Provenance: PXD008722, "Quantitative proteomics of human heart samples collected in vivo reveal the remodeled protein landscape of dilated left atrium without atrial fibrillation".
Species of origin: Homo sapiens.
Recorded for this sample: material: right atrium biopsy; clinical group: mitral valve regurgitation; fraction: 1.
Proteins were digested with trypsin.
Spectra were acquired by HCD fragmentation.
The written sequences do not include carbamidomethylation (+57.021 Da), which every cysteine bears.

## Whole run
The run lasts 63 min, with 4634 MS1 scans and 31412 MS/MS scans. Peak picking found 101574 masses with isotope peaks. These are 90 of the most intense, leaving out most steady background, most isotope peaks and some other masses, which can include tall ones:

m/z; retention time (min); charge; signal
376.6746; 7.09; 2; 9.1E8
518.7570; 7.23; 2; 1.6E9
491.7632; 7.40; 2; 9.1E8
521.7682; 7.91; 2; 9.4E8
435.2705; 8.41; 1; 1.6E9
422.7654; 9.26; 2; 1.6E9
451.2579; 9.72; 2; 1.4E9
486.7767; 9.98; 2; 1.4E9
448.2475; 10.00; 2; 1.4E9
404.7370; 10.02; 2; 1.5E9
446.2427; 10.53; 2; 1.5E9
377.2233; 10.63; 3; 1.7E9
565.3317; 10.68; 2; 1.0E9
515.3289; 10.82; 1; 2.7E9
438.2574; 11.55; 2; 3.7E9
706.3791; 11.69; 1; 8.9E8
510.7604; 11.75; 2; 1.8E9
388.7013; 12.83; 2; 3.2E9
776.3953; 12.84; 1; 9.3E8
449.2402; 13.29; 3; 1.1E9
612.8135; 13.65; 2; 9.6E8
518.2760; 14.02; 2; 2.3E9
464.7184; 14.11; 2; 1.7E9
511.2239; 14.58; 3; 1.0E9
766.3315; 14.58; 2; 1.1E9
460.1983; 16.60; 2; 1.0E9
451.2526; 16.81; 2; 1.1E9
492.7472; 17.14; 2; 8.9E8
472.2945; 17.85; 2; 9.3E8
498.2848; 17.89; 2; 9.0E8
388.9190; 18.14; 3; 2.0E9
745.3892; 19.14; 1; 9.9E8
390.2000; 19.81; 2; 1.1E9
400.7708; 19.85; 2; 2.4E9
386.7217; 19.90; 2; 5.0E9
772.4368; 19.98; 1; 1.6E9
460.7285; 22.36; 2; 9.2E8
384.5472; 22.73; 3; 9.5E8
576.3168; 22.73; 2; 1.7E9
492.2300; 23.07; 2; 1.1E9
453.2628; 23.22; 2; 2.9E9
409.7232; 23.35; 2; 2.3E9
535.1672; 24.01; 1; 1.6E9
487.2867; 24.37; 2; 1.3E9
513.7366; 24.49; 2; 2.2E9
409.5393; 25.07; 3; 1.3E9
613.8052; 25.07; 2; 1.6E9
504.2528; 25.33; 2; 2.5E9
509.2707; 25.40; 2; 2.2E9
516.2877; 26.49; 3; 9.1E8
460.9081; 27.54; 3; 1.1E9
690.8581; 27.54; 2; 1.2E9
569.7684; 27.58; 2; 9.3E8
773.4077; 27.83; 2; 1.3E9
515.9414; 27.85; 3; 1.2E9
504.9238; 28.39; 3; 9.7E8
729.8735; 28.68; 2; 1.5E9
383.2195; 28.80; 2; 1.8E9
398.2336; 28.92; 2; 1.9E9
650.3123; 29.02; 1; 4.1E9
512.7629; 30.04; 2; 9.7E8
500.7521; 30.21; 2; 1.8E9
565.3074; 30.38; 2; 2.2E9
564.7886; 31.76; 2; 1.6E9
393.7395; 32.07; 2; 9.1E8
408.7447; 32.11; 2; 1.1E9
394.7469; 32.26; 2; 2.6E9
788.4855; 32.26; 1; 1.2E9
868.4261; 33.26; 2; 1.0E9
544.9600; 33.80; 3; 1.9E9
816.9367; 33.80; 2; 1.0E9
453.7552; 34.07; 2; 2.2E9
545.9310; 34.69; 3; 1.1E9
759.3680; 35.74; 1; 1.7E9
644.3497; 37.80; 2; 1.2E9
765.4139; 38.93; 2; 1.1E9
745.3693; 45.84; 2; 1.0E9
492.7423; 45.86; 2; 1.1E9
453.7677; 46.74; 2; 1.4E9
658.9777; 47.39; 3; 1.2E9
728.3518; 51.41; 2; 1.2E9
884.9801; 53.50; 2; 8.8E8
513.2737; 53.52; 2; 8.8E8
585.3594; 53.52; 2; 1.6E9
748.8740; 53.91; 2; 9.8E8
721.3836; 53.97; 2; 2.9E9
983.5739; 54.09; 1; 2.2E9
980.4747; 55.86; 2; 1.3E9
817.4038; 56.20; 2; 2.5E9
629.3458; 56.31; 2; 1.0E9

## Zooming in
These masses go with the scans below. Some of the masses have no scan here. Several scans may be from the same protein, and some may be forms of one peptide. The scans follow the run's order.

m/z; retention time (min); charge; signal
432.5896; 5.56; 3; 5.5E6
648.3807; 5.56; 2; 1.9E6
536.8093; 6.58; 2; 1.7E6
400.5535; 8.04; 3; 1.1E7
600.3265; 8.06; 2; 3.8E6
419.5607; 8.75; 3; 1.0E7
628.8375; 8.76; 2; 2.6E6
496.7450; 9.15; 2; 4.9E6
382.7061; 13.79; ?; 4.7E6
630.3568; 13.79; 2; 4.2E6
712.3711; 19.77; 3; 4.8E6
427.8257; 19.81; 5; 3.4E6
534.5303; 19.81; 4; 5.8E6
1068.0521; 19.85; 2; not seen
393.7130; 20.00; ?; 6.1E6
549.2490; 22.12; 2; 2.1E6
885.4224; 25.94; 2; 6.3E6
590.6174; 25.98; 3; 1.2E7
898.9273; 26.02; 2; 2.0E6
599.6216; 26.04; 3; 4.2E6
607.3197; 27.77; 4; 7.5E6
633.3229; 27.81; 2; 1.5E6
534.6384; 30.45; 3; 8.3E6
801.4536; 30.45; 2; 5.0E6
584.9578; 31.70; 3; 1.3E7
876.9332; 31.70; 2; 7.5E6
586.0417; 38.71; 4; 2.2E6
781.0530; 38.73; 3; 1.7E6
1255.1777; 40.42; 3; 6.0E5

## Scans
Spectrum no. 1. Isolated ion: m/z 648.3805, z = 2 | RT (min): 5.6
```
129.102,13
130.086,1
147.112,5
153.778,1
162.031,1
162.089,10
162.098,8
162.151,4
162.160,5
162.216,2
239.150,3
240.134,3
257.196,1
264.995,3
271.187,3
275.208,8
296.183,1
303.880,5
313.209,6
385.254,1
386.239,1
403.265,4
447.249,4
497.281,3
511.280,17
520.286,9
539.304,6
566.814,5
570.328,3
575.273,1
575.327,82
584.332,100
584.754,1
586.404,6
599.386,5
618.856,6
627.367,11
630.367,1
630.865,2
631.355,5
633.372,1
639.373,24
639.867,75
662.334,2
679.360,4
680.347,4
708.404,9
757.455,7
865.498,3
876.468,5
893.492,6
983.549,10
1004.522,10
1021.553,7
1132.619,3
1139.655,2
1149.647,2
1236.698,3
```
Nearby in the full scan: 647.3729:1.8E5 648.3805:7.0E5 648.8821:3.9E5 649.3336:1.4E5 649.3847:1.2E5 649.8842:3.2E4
What it could be:
* RRPEASPVQKK (very high)
Protein: MAP7 domain-containing protein 1 (MAP7D1, Q3KQU3)
What each peak is: [(129.102, "y1-H2O"), (130.086, "y1-NH3"), (147.112, "y1"), (257.196, "y2-H2O"), (275.208, "y2"), (296.183, "b2-NH3"), (313.209, "b2"), (385.254, "y3-H2O"), (386.239, "y3-NH3"), (403.265, "y3"), (447.249, "b8++"), (511.280, "b9++"), (539.304, "b4"), (566.814, "b10-NH3++"), (570.328, "y10++"), (575.327, "b10++"), (599.386, "y5"), (639.373, "precursor-H2O++"), (639.867, "precursor-NH3++"), (679.360, "b6-H2O"), (680.347, "b6-NH3"), (757.455, "y7"), (865.498, "a8"), (876.468, "b8-NH3"), (893.492, "b8"), (983.549, "y9"), (1004.522, "b9-NH3"), (1021.553, "b9"), (1132.619, "b10-NH3"), (1139.655, "y10"), (1149.647, "b10")]

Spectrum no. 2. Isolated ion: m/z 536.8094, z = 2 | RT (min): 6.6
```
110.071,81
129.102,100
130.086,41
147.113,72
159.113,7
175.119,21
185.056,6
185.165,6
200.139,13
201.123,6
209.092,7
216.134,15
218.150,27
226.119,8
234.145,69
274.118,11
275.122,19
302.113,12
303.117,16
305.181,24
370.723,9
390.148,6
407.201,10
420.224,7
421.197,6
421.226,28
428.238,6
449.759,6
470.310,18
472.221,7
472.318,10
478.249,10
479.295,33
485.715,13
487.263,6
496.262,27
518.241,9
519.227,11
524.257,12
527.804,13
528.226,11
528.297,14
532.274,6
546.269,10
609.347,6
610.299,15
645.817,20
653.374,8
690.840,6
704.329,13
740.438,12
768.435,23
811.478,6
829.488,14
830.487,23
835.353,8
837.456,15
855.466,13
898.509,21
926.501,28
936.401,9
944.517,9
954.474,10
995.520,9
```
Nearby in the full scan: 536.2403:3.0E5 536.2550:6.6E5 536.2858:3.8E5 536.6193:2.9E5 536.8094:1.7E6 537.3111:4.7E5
What it could be:
* DKSRAPISAK (very high)
Protein: Ribose-phosphate pyrophosphokinase 1 (PRPS1, P60891) (or a close relative)
What each peak is: [(129.102, "y1-H2O"), (130.086, "y1-NH3"), (147.113, "y1"), (200.139, "y2-H2O"), (201.123, "y2-NH3"), (216.134, "a2"), (218.150, "y2"), (226.119, "b2-H2O"), (305.181, "y3"), (428.238, "b8++"), (479.295, "y9++"), (487.263, "b4"), (527.804, "precursor-H2O++"), (528.297, "precursor-NH3++"), (740.438, "a7"), (768.435, "b7"), (811.478, "y8-H2O"), (829.488, "y8"), (837.456, "b8-H2O"), (855.466, "b8"), (898.509, "a9"), (926.501, "b9")]

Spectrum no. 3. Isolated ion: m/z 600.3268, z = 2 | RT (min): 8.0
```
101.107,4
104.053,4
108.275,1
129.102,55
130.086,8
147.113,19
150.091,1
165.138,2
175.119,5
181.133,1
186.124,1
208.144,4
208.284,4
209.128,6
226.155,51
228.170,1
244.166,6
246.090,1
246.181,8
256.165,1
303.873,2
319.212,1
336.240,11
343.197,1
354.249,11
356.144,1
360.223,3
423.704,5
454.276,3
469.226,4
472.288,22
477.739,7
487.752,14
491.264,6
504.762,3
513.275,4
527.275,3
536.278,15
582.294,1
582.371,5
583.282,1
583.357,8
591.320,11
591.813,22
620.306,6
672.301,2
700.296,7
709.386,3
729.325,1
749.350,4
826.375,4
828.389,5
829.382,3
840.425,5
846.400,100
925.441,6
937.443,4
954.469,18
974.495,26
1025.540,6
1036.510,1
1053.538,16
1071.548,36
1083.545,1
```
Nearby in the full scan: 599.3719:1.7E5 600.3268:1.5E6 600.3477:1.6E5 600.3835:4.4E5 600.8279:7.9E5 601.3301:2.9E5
What it could be:
* KPKPEEMNVK (very high)
Protein: Myosin light chain 4 (MYL4, P12829)
What each peak is: [(101.107, "a1"), (104.053, "M immonium"), (129.102, "y1-H2O"), (130.086, "y1-NH3"), (147.113, "y1"), (208.144, "b2-H2O"), (209.128, "b2-NH3"), (226.155, "b2"), (228.170, "y2-H2O"), (246.090, "int. MN"), (246.181, "y2"), (336.240, "b3-H2O"), (343.197, "y3-NH3"), (354.249, "b3"), (356.144, "int. PEE"), (360.223, "y3"), (423.704, "y7++"), (469.226, "b8-NH3++"), (477.739, "b8++"), (487.752, "y8++"), (491.264, "y4"), (527.275, "b9++"), (536.278, "y9++"), (591.320, "precursor-H2O++"), (591.813, "precursor-NH3++"), (620.306, "y5"), (700.296, "int. PEEMNV"), (709.386, "b6"), (749.350, "y6"), (828.389, "y7-H2O"), (829.382, "y7-NH3"), (840.425, "b7"), (846.400, "y7"), (937.443, "b8-NH3"), (954.469, "b8"), (974.495, "y8"), (1025.540, "a9"), (1036.510, "b9-NH3"), (1053.538, "b9"), (1071.548, "y9")]

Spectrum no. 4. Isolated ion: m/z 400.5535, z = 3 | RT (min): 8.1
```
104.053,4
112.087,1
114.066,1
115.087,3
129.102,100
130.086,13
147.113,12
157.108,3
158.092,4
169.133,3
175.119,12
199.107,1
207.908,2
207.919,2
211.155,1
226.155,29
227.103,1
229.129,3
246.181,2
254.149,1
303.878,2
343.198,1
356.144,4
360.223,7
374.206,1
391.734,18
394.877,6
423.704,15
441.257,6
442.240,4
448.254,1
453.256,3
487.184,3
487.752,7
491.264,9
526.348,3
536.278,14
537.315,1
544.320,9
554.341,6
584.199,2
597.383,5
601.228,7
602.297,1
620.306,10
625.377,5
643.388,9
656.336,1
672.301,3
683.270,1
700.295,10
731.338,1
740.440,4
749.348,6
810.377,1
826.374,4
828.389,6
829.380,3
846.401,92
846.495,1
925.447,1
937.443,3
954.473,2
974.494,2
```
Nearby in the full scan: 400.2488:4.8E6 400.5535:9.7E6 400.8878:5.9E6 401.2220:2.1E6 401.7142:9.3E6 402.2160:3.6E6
The same neutral mass as scan 3, in a different charge state and at about the same time. Shared peaks include scan 3's y4, y5, y6, y7, y7++, y8, y8++ and y9++.
What it could be:
* KPKPEEMNVK (very high)
Protein: Myosin light chain 4 (MYL4, P12829)
What each peak is: [(104.053, "M immonium"), (129.102, "y1-H2O"), (130.086, "y1-NH3"), (147.113, "y1"), (199.107, "int. PE-CO"), (226.155, "b2"), (227.103, "int. PE"), (246.181, "y2"), (343.198, "y3-NH3"), (356.144, "int. PEE"), (360.223, "y3"), (394.877, "precursor-NH3+++"), (423.704, "y7++"), (487.184, "int. PEEM"), (487.752, "y8++"), (491.264, "y4"), (536.278, "y9++"), (601.228, "int. PEEMN"), (602.297, "y5-H2O"), (620.306, "y5"), (700.295, "int. PEEMNV"), (731.338, "y6-H2O"), (749.348, "y6"), (828.389, "y7-H2O"), (829.380, "y7-NH3"), (846.401, "y7"), (937.443, "b8-NH3"), (954.473, "b8"), (974.494, "y8")]

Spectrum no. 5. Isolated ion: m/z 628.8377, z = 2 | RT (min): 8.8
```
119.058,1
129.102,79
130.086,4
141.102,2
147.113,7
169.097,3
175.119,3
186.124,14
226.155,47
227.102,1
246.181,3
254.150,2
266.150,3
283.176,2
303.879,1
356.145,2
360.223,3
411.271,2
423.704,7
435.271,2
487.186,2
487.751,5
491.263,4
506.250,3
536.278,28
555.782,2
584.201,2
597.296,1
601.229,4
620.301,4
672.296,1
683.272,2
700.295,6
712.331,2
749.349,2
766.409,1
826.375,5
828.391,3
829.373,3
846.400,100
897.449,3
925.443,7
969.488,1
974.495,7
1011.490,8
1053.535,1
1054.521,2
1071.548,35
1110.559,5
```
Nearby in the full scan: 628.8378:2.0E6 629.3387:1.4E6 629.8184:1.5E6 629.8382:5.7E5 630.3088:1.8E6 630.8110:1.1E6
Compared with scan 3, the neutral mass is about 57.02 Da heavier. The peaks in common include that scan's y5, y6, y7, y7++, y8, y8++, y9 and y9++. Shifted by that mass: that scan's b2 to 283.176 (b3 here), b3 to 411.271 (b4 here), b6 to 766.409 (b7 here), b7 to 897.449 (b8 here), b8 to 1011.490 (b9 here).
What it could be:
* GKPKPEEMNVK (very high)
Protein: Myosin light chain 4 (MYL4, P12829)
What each peak is: [(129.102, "y1-H2O"), (130.086, "y1-NH3"), (147.113, "y1"), (169.097, "b2-NH3"), (186.124, "b2"), (226.155, "int. KP"), (227.102, "int. PE"), (246.181, "y2"), (266.150, "b3-NH3"), (283.176, "b3"), (356.145, "int. PEE"), (360.223, "y3"), (411.271, "b4"), (423.704, "y7++"), (487.186, "int. PEEM"), (487.751, "y8++"), (491.263, "y4"), (506.250, "b9++"), (536.278, "y9++"), (555.782, "b10++"), (601.229, "int. PEEMN"), (620.301, "y5"), (700.295, "int. PEEMNV"), (712.331, "int. PKPEEM"), (749.349, "y6"), (766.409, "b7"), (828.391, "y7-H2O"), (829.373, "y7-NH3"), (846.400, "y7"), (897.449, "b8"), (974.495, "y8"), (1011.490, "b9"), (1053.535, "y9-H2O"), (1054.521, "y9-NH3"), (1071.548, "y9"), (1110.559, "b10")]

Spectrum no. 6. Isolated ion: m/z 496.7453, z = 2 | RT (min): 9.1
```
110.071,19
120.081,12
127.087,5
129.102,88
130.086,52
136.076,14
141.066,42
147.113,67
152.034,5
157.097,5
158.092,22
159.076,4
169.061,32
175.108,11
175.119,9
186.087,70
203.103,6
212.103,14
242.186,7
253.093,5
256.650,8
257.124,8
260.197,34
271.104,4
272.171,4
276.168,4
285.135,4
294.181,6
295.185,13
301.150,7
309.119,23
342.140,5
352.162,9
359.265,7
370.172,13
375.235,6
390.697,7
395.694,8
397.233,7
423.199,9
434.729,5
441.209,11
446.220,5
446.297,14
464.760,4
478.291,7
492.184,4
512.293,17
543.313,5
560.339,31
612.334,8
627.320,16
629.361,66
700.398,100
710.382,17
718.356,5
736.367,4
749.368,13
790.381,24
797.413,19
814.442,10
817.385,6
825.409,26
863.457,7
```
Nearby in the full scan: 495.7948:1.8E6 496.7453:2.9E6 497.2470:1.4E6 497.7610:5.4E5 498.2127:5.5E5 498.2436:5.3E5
What it could be:
* TTYDHVTR (very high)
Protein: Pseudouridylate synthase TRUB2, mitochondrial (TRUB2, O95900)
What each peak is: [(110.071, "H immonium"), (136.076, "Y immonium"), (158.092, "y1-NH3"), (175.108, "a2"), (175.119, "y1"), (203.103, "b2"), (256.650, "y4++"), (276.168, "y2"), (375.235, "y3"), (395.694, "y6++"), (446.220, "y7++"), (512.293, "y4"), (627.320, "y5"), (790.381, "y6")]

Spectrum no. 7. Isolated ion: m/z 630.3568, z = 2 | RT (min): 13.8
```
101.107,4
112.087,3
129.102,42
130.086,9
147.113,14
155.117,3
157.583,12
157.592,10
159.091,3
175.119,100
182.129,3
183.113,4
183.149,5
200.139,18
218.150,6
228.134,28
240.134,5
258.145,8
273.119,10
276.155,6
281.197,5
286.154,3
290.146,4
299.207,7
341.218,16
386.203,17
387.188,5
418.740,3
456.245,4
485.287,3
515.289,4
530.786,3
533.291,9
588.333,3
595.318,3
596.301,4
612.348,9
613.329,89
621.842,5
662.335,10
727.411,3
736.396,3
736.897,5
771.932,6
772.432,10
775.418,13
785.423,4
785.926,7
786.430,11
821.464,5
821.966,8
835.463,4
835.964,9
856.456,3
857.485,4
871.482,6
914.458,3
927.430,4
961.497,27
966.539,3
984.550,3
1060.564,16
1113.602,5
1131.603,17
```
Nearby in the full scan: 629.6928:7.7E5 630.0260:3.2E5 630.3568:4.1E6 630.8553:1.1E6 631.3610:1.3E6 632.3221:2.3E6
What it could be:
* KAVWLEKEEK (high)
Protein: MAP7 domain-containing protein 1 (MAP7D1, Q3KQU3)
What each peak is: [(101.107, "a1"), (129.102, "y1-H2O"), (130.086, "y1-NH3"), (147.113, "y1"), (159.091, "W immonium"), (182.129, "b2-H2O"), (183.113, "b2-NH3"), (200.139, "b2"), (258.145, "y2-H2O"), (276.155, "y2"), (281.197, "b3-H2O"), (299.207, "b3"), (387.188, "y3-H2O"), (485.287, "b4"), (530.786, "y8++"), (533.291, "y4"), (621.842, "precursor-NH3++"), (662.335, "y5"), (727.411, "b6"), (775.418, "y6"), (961.497, "y7"), (966.539, "b8-H2O"), (984.550, "b8"), (1060.564, "y8"), (1113.602, "b9"), (1131.603, "y9")]

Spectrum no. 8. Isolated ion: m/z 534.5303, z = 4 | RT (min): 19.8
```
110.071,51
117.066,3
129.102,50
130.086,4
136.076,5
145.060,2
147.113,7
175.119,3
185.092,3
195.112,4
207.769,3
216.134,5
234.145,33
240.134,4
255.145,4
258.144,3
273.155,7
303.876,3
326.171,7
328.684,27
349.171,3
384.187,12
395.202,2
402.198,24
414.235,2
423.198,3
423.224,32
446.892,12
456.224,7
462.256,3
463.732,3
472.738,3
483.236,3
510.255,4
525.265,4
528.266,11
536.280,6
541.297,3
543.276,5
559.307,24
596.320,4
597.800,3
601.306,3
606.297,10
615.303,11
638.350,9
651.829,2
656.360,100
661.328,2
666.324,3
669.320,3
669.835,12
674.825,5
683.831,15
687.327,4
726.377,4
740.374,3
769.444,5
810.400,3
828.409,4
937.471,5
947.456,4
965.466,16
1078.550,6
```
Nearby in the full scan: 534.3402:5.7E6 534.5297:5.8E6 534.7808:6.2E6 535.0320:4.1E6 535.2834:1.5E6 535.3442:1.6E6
What it could be:
* GSKEPSTKEPSTHIPPLDSK (very high)
Protein: Protein phosphatase 1 regulatory subunit 1A (PPP1R1A, Q13522)
What each peak is: [(110.071, "H immonium"), (117.066, "a2"), (129.102, "y1-H2O"), (130.086, "y1-NH3"), (145.060, "b2"), (147.113, "y1"), (185.092, "int. PS"), (195.112, "int. PP"), (216.134, "y2-H2O"), (234.145, "y2"), (240.134, "int. KE-H2O"), (255.145, "b3-H2O"), (258.144, "int. KE"), (273.155, "b3"), (326.171, "int. PLD"), (328.684, "y6++"), (349.171, "y3"), (384.187, "b4-H2O"), (402.198, "b4"), (414.235, "int. PSTK"), (423.198, "int. PSTH"), (423.224, "int. PPLD"), (456.224, "b13+++"), (462.256, "y4"), (463.732, "b9-H2O++"), (472.738, "b9++"), (510.255, "int. PPLDS"), (536.280, "int. PSTHI"), (541.297, "y5-H2O"), (543.276, "int. PSTKE"), (559.307, "y5"), (596.320, "y11++"), (606.297, "b12-H2O++"), (615.303, "b12++"), (638.350, "y6-H2O"), (656.360, "y6"), (669.320, "b7-H2O"), (674.825, "b13-H2O++"), (683.831, "b13++"), (687.327, "b7"), (740.374, "b14++"), (769.444, "y7")]

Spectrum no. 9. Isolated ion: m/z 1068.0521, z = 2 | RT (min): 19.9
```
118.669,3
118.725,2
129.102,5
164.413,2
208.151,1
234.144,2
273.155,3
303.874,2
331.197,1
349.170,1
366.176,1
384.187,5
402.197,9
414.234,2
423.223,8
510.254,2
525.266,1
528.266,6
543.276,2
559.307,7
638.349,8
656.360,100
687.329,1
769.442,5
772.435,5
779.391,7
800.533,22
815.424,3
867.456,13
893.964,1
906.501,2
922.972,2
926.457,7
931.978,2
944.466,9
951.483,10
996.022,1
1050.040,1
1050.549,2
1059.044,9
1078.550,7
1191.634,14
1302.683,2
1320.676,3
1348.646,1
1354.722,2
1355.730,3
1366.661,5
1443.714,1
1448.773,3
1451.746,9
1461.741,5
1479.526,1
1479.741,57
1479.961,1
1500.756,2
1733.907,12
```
Same neutral mass as scan 8, at another charge and at about the same time. The peaks in common include that scan's b3, b4, b7, y2, y3, y5, y6 and y7.
What it could be:
* GSKEPSTKEPSTHIPPLDSK (very high)
Protein: Protein phosphatase 1 regulatory subunit 1A (PPP1R1A, Q13522)
What each peak is: [(129.102, "y1-H2O"), (234.144, "y2"), (273.155, "b3"), (349.170, "y3"), (384.187, "b4-H2O"), (402.197, "b4"), (414.234, "int. PSTK"), (423.223, "int. PPLD"), (510.254, "int. PPLDS"), (543.276, "int. PSTKE"), (559.307, "y5"), (638.349, "y6-H2O"), (656.360, "y6"), (687.329, "b7"), (769.442, "y7"), (815.424, "b8"), (867.456, "y16++"), (893.964, "b17++"), (906.501, "y8"), (922.972, "y17-H2O++"), (926.457, "b9-H2O"), (931.978, "y17++"), (944.466, "b9"), (951.483, "b18++"), (996.022, "y18++"), (1059.044, "precursor-H2O++"), (1191.634, "y11"), (1320.676, "y12"), (1348.646, "b13-H2O"), (1366.661, "b13"), (1448.773, "y13"), (1451.746, "a14"), (1461.741, "b14-H2O"), (1479.741, "b14"), (1733.907, "y16")]

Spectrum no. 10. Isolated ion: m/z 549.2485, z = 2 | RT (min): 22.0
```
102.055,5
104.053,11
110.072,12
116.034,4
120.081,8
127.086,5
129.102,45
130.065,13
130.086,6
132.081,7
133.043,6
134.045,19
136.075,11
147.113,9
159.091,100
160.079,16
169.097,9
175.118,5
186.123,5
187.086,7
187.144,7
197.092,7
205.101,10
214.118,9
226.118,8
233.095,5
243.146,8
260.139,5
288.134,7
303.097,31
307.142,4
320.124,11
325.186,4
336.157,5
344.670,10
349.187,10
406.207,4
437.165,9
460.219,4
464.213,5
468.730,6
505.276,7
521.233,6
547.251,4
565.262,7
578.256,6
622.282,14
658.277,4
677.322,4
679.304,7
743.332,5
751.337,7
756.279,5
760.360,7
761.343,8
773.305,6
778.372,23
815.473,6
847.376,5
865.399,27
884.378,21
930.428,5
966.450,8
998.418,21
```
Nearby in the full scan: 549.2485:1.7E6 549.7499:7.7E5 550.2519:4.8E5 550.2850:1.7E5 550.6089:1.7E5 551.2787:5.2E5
What it could be:
* VNKYGDTWD (very high)
Protein: OCIA domain-containing protein 1 (OCIAD1, Q9NX40)
What each peak is: [(116.034, "y1-H2O"), (134.045, "y1"), (136.075, "Y immonium"), (159.091, "W immonium"), (186.123, "a2"), (197.092, "b2-NH3"), (214.118, "b2"), (320.124, "y2"), (325.186, "b3-NH3"), (349.187, "int. KYG"), (406.207, "int. NKY"), (437.165, "int. YGDT"), (464.213, "int. KYGD"), (505.276, "b4"), (677.322, "b6"), (756.279, "y6"), (760.360, "b7-H2O"), (761.343, "b7-NH3"), (778.372, "b7"), (884.378, "y7"), (998.418, "y8")]

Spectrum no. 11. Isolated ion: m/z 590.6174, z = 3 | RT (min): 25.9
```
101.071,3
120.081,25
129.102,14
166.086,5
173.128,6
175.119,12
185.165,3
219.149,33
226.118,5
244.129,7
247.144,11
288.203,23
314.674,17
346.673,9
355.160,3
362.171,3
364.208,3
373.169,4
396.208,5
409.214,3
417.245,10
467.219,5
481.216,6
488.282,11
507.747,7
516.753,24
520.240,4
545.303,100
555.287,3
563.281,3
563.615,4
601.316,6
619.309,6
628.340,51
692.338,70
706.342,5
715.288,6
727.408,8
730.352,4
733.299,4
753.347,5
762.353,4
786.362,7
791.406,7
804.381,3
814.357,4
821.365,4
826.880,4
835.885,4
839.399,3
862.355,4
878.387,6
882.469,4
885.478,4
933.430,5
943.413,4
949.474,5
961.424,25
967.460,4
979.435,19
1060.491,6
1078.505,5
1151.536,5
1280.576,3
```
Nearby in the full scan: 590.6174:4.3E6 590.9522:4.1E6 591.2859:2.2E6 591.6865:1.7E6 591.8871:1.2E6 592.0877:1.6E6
What it could be:
* VFDKESN[Deamidated]GTVM[Oxidation]GAELR (very high)
Protein: Myosin light chain 4 (MYL4, P12829)
What each peak is: [(120.081, "F immonium"), (175.119, "y1"), (219.149, "a2"), (244.129, "int. DK"), (247.144, "b2"), (288.203, "y2"), (314.674, "y6-CH4SO++"), (346.673, "y6++"), (355.160, "int. DKE-H2O"), (362.171, "b3"), (364.208, "y7-CH4SO++"), (373.169, "int. DKE"), (396.208, "y7++"), (417.245, "y3"), (481.216, "b9-H2O++"), (488.282, "y4"), (520.240, "int. FDKE"), (545.303, "y5"), (619.309, "b5"), (628.340, "y6-CH4SO"), (692.338, "y6"), (706.342, "b6"), (727.408, "y7-CH4SO"), (730.352, "y14-CH4SO++"), (753.347, "y14-H2O++"), (762.353, "y14++"), (791.406, "y7"), (821.365, "b7"), (826.880, "y15-H2O++"), (835.885, "y15++"), (878.387, "b8"), (885.478, "y9-CH4SO"), (949.474, "y9"), (961.424, "b9-H2O"), (979.435, "b9"), (1060.491, "b10-H2O"), (1078.505, "b10"), (1151.536, "y11"), (1280.576, "y12")]

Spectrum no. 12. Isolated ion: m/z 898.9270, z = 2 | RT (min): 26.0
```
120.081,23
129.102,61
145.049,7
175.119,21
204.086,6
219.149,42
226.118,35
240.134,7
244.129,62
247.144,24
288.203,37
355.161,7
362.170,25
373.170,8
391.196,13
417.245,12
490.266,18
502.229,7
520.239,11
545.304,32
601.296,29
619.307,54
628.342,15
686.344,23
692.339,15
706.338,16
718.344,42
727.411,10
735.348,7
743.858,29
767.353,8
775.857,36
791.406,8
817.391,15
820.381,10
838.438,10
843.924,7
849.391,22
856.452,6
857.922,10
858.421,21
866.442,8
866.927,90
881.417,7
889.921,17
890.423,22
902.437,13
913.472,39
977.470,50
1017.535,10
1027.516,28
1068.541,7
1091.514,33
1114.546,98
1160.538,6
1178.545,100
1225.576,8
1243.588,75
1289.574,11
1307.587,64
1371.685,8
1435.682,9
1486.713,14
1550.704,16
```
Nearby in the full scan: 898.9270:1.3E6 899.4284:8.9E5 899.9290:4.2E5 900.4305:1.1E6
Relative to scan 11, this peptide measures about 27.01 Da heavier. Recurring here: that scan's b5, b6, y1, y2, y3, y5, y6 and y7. Moved by the same mass, divided by the ion's charge: that scan's y11 to 1178.545, y12 to 1307.587, y14++ to 775.857, y15++ to 849.391.
What it could be:
* VFDKESNGT[Formyl]VM[Oxidation]GAELR (high)
Protein: Myosin light chain 4 (MYL4, P12829)
What each peak is: [(120.081, "F immonium"), (175.119, "y1"), (219.149, "a2"), (244.129, "int. DK"), (247.144, "b2"), (288.203, "y2"), (355.161, "int. DKE-H2O"), (362.170, "b3"), (373.170, "int. DKE"), (391.196, "int. FDK"), (417.245, "y3"), (490.266, "b4"), (520.239, "int. FDKE"), (545.304, "y5"), (601.296, "b5-H2O"), (619.307, "b5"), (628.342, "y6-CH4SO"), (686.344, "y13-CH4SO++"), (692.339, "y6"), (706.338, "b6"), (718.344, "y13++"), (727.411, "y7-CH4SO"), (743.858, "y14-CH4SO++"), (775.857, "y14++"), (791.406, "y7"), (817.391, "y15-CH4SO++"), (820.381, "b7"), (849.391, "y15++"), (856.452, "y8-CH4SO"), (866.927, "precursor-CH4SO++"), (889.921, "precursor-H2O++"), (890.423, "precursor-H2O++ isotope"), (902.437, "y8-H2O"), (913.472, "y9-CH4SO"), (977.470, "y9"), (1027.516, "y10-CH4SO"), (1091.514, "y10"), (1114.546, "y11-CH4SO"), (1160.538, "y11-H2O"), (1178.545, "y11"), (1243.588, "y12-CH4SO"), (1289.574, "y12-H2O"), (1307.587, "y12"), (1371.685, "y13-CH4SO"), (1435.682, "y13"), (1486.713, "y14-CH4SO"), (1550.704, "y14")]

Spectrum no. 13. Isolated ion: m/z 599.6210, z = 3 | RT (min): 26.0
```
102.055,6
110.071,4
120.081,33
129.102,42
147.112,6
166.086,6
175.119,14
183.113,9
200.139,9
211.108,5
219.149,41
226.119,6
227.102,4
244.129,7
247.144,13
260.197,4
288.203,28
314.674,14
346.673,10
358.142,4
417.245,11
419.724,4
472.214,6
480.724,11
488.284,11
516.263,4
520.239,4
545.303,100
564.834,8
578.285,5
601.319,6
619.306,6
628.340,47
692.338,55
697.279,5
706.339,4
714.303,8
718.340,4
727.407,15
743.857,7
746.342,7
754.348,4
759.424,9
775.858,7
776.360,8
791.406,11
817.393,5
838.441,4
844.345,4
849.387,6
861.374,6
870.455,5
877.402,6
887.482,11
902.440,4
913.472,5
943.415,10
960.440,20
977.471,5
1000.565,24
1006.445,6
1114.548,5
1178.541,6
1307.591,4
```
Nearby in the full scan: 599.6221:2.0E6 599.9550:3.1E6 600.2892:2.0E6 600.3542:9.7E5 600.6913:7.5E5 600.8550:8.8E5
The same neutral mass as scan 12, in a different charge state and at about the same time. Recurring here: that scan's y6, y7, y9, y11, y12, y13++, y14++ and y15++.
What it could be:
* VFDKESNGT[Formyl]VM[Oxidation]GAELR (high)
Protein: Myosin light chain 4 (MYL4, P12829)
What each peak is: [(102.055, "E immonium"), (120.081, "F immonium"), (175.119, "y1"), (219.149, "a2"), (244.129, "int. DK"), (247.144, "b2"), (288.203, "y2"), (314.674, "y6-CH4SO++"), (346.673, "y6++"), (417.245, "y3"), (480.724, "y9-NH3++"), (488.284, "y4"), (520.239, "int. FDKE"), (545.303, "y5"), (578.285, "precursor-CH4SO+++"), (619.306, "b5"), (628.340, "y6-CH4SO"), (692.338, "y6"), (706.339, "b6"), (718.340, "y13++"), (727.407, "y7-CH4SO"), (743.857, "y14-CH4SO++"), (775.858, "y14++"), (776.360, "y14++ isotope"), (791.406, "y7"), (817.393, "y15-CH4SO++"), (849.387, "y15++"), (877.402, "b8"), (902.440, "y8-H2O"), (913.472, "y9-CH4SO"), (960.440, "y9-NH3"), (977.471, "y9"), (1006.445, "b9"), (1114.548, "y11-CH4SO"), (1178.541, "y11"), (1307.591, "y12")]

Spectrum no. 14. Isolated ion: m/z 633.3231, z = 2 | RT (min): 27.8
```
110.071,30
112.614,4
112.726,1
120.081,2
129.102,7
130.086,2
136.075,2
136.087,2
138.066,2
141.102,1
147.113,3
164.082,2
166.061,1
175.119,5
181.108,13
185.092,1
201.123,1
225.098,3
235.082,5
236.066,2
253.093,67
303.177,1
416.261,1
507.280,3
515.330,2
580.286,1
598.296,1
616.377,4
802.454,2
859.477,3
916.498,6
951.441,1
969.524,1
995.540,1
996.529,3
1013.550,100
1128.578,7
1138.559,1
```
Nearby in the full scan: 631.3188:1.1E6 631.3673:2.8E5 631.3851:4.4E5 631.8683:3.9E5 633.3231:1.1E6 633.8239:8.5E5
What it could be:
* HDPGGWTVIQR (very high)
Protein: Angiopoietin-related protein 2 (ANGPTL2, Q9UKU9)
What each peak is: [(110.071, "H immonium"), (175.119, "y1"), (201.123, "int. TV"), (225.098, "a2"), (235.082, "b2-H2O"), (253.093, "b2"), (303.177, "y2"), (416.261, "y3"), (507.280, "y9++"), (515.330, "y4"), (598.296, "int. PGGWTV"), (616.377, "y5"), (802.454, "y6"), (859.477, "y7"), (916.498, "y8"), (995.540, "y9-H2O"), (996.529, "y9-NH3"), (1013.550, "y9"), (1128.578, "y10")]

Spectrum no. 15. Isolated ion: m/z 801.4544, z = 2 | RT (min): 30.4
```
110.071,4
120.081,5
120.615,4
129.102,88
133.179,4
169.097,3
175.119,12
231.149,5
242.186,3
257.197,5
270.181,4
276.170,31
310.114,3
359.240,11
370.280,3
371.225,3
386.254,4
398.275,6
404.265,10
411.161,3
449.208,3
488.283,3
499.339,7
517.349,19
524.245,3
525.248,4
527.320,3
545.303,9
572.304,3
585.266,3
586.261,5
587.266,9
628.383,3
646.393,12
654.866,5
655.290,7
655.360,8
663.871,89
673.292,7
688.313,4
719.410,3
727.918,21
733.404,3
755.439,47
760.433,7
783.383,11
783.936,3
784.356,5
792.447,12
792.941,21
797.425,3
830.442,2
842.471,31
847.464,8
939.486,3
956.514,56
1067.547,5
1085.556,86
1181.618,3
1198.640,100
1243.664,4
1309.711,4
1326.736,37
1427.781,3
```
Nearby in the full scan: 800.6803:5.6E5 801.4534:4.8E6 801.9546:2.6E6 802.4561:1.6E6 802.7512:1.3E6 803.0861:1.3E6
What it could be:
* FKKLENSPLGEALR (very high)
Protein: OCIA domain-containing protein 1 (OCIAD1, Q9NX40)
What each peak is: [(120.081, "F immonium"), (175.119, "y1"), (242.186, "int. KL"), (257.197, "int. KK"), (276.170, "b2"), (359.240, "y3"), (370.280, "int. KKL"), (371.225, "int. KLE"), (386.254, "b3-H2O"), (404.265, "b3"), (488.283, "y4"), (499.339, "b4-H2O"), (517.349, "b4"), (545.303, "y5"), (628.383, "b5-H2O"), (646.393, "b5"), (654.866, "y12-H2O++"), (655.360, "y12-NH3++"), (663.871, "y12++"), (719.410, "y13-NH3++"), (727.918, "y13++"), (755.439, "y7"), (760.433, "b6"), (792.447, "precursor-H2O++"), (792.941, "precursor-NH3++"), (830.442, "b7-NH3"), (842.471, "y8"), (847.464, "b7"), (939.486, "y9-NH3"), (956.514, "y9"), (1067.547, "y10-H2O"), (1085.556, "y10"), (1181.618, "y11-NH3"), (1198.640, "y11"), (1243.664, "b11"), (1309.711, "y12-NH3"), (1326.736, "y12"), (1427.781, "b13")]

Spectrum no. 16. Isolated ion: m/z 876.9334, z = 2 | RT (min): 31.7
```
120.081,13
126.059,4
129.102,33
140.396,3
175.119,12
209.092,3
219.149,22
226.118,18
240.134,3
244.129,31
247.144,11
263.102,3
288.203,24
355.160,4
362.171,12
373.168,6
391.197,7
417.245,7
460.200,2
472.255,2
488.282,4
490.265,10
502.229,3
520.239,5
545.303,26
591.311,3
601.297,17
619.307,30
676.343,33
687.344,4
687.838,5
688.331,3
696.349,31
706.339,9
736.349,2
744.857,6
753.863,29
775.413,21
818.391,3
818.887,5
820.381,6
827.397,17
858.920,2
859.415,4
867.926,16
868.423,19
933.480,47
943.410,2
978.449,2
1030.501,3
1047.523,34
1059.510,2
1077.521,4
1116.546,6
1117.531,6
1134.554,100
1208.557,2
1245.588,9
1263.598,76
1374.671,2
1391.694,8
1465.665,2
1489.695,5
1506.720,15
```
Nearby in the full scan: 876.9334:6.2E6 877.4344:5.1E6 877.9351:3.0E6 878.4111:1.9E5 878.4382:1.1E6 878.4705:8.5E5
Relative to scan 11, the neutral mass is about 16.98 Da lighter. Shared peaks include that scan's b3, b5, b6, y1, y2, y3, y4 and y5. Moved by the same mass, divided by the ion's charge: scan 11's y11 to 1134.554, y12 to 1263.598, y14++ to 753.863, y15++ to 827.397.
What it could be:
* VFDKESNGTVMGAELR (very high)
Protein: Myosin light chain 4 (MYL4, P12829)
What each peak is: [(120.081, "F immonium"), (175.119, "y1"), (219.149, "a2"), (244.129, "int. DK"), (247.144, "b2"), (263.102, "int. FD"), (288.203, "y2"), (362.171, "b3"), (391.197, "int. FDK"), (417.245, "y3"), (460.200, "int. DKES"), (472.255, "b4-H2O"), (488.282, "y4"), (490.265, "b4"), (520.239, "int. FDKE"), (545.303, "y5"), (591.311, "a5"), (601.297, "b5-H2O"), (619.307, "b5"), (676.343, "y6"), (687.344, "y13-H2O++"), (687.838, "y13-NH3++"), (688.331, "b6-H2O"), (696.349, "y13++"), (706.339, "b6"), (744.857, "y14-H2O++"), (753.863, "y14++"), (775.413, "y7"), (818.391, "y15-H2O++"), (818.887, "y15-NH3++"), (820.381, "b7"), (827.397, "y15++"), (867.926, "precursor-H2O++"), (868.423, "precursor-NH3++"), (933.480, "y9"), (978.449, "b9"), (1030.501, "y10-NH3"), (1047.523, "y10"), (1059.510, "b10-H2O"), (1077.521, "b10"), (1116.546, "y11-H2O"), (1117.531, "y11-NH3"), (1134.554, "y11"), (1208.557, "b11"), (1245.588, "y12-H2O"), (1263.598, "y12"), (1374.671, "y13-NH3"), (1391.694, "y13"), (1465.665, "b14"), (1489.695, "y14-NH3"), (1506.720, "y14")]

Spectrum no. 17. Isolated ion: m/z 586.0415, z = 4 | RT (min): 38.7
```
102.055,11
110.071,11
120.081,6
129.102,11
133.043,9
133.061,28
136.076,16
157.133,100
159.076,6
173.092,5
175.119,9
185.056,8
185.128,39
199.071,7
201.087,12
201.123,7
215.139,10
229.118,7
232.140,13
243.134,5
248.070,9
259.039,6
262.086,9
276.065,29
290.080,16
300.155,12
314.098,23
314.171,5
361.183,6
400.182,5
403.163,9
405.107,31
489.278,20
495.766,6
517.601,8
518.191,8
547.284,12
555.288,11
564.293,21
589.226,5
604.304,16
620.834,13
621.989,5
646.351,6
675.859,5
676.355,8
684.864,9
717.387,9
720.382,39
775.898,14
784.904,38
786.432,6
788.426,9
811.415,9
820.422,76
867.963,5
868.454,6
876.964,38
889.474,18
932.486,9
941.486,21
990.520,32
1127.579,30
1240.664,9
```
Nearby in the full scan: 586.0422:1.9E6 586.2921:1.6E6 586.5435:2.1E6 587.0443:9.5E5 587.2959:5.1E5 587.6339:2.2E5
What it could be:
* ALDCELAEAQLHTTAIDKEGR (very high)
Protein: E3 ubiquitin-protein ligase UBR1 (UBR1, Q8IWV7)
What each peak is: [(102.055, "E immonium"), (110.071, "H immonium"), (133.043, "C(cam) immonium"), (157.133, "a2"), (173.092, "int. TA"), (175.119, "y1"), (185.128, "b2"), (201.087, "int. AE"), (201.123, "int. LD-CO"), (215.139, "int. EL-CO"), (229.118, "int. LD"), (232.140, "y2"), (243.134, "int. EL"), (248.070, "int. DC-CO"), (262.086, "int. CE-CO"), (276.065, "int. DC"), (290.080, "int. CE"), (300.155, "b3"), (314.171, "int. ELA"), (361.183, "y3"), (400.182, "int. AEAQ"), (403.163, "int. CEL"), (405.107, "int. DCE"), (489.278, "y4"), (495.766, "y9++"), (518.191, "int. LDCE"), (547.284, "y15+++"), (555.288, "y10-H2O++"), (564.293, "y10++"), (589.226, "b5"), (604.304, "y5"), (620.834, "y11++"), (675.859, "y12-H2O++"), (676.355, "y12-NH3++"), (684.864, "y12++"), (717.387, "y6"), (720.382, "y13++"), (775.898, "y14-H2O++"), (784.904, "y14++"), (788.426, "y7"), (811.415, "y15-H2O++"), (820.422, "y15++"), (867.963, "y16-H2O++"), (868.454, "y16-NH3++"), (876.964, "y16++"), (889.474, "y8"), (932.486, "y17-H2O++"), (941.486, "y17++"), (990.520, "y9"), (1127.579, "y10"), (1240.664, "y11")]

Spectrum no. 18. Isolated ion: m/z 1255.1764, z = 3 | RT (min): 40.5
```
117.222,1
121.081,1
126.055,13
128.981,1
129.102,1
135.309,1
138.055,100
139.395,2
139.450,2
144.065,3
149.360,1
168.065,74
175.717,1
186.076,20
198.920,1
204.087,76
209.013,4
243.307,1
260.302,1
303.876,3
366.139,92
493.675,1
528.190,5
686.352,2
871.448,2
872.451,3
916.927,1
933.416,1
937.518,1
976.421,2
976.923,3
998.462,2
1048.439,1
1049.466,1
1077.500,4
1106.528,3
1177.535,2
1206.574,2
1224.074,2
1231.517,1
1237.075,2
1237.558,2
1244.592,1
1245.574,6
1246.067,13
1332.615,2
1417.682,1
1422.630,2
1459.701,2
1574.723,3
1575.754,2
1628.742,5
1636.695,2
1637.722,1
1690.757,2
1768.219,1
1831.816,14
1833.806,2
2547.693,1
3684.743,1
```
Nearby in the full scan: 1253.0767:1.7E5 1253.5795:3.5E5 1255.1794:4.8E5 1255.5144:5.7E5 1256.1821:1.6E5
What it could be: unidentified

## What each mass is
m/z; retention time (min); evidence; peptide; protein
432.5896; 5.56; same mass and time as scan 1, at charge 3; RRPEASPVQKK; MAP7D1
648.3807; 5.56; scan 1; RRPEASPVQKK; MAP7D1
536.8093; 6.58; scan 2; DKSRAPISAK; PRPS1 (or a close relative)
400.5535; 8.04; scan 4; KPKPEEMNVK; MYL4
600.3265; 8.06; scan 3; KPKPEEMNVK; MYL4
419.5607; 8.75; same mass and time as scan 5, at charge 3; GKPKPEEMNVK; MYL4
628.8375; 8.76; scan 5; GKPKPEEMNVK; MYL4
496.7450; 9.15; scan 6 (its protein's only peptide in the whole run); TTYDHVTR; TRUB2 (rests on one peptide)
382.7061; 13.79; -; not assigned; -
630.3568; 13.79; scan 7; KAVWLEKEEK; MAP7D1
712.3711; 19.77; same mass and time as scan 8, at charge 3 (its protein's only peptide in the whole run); GSKEPSTKEPSTHIPPLDSK; PPP1R1A (rests on one peptide)
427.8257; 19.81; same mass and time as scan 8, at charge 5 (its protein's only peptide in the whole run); GSKEPSTKEPSTHIPPLDSK; PPP1R1A (rests on one peptide)
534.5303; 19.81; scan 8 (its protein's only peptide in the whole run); GSKEPSTKEPSTHIPPLDSK; PPP1R1A (rests on one peptide)
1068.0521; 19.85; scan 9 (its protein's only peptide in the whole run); GSKEPSTKEPSTHIPPLDSK; PPP1R1A (rests on one peptide)
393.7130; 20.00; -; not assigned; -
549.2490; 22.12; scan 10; VNKYGDTWD; OCIAD1
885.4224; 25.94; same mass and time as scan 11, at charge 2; VFDKESN[Deamidated]GTVM[Oxidation]GAELR; MYL4
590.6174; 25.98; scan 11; VFDKESN[Deamidated]GTVM[Oxidation]GAELR; MYL4
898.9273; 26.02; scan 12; VFDKESNGT[Formyl]VM[Oxidation]GAELR; MYL4
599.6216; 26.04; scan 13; VFDKESNGT[Formyl]VM[Oxidation]GAELR; MYL4
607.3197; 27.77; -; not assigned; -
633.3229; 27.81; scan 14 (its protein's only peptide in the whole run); HDPGGWTVIQR; ANGPTL2 (rests on one peptide)
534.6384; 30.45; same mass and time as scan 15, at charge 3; FKKLENSPLGEALR; OCIAD1
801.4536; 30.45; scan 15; FKKLENSPLGEALR; OCIAD1
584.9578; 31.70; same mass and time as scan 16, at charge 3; VFDKESNGTVMGAELR; MYL4
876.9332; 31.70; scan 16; VFDKESNGTVMGAELR; MYL4
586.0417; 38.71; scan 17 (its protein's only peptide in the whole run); ALDCELAEAQLHTTAIDKEGR; UBR1 (rests on one peptide)
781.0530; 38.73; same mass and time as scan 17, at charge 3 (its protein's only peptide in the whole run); ALDCELAEAQLHTTAIDKEGR; UBR1 (rests on one peptide)
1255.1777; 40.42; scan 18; not assigned; -

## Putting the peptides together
- Scans 1 and 7: 2 peptides of MAP7 domain-containing protein 1 (MAP7D1, Q3KQU3). These scans cover residues 157-166 and 405-415 of its 841 residues.
- Scans 3, 4, 5, 11, 12, 13 and 16: 3 peptides of Myosin light chain 4 (MYL4, P12829). These scans cover residues 99-109 and 141-156 of its 197 residues.
- Scans 10 and 15: 2 peptides of OCIA domain-containing protein 1 (OCIAD1, Q9NX40). These scans cover residues 102-115 and 236-244 of its 245 residues.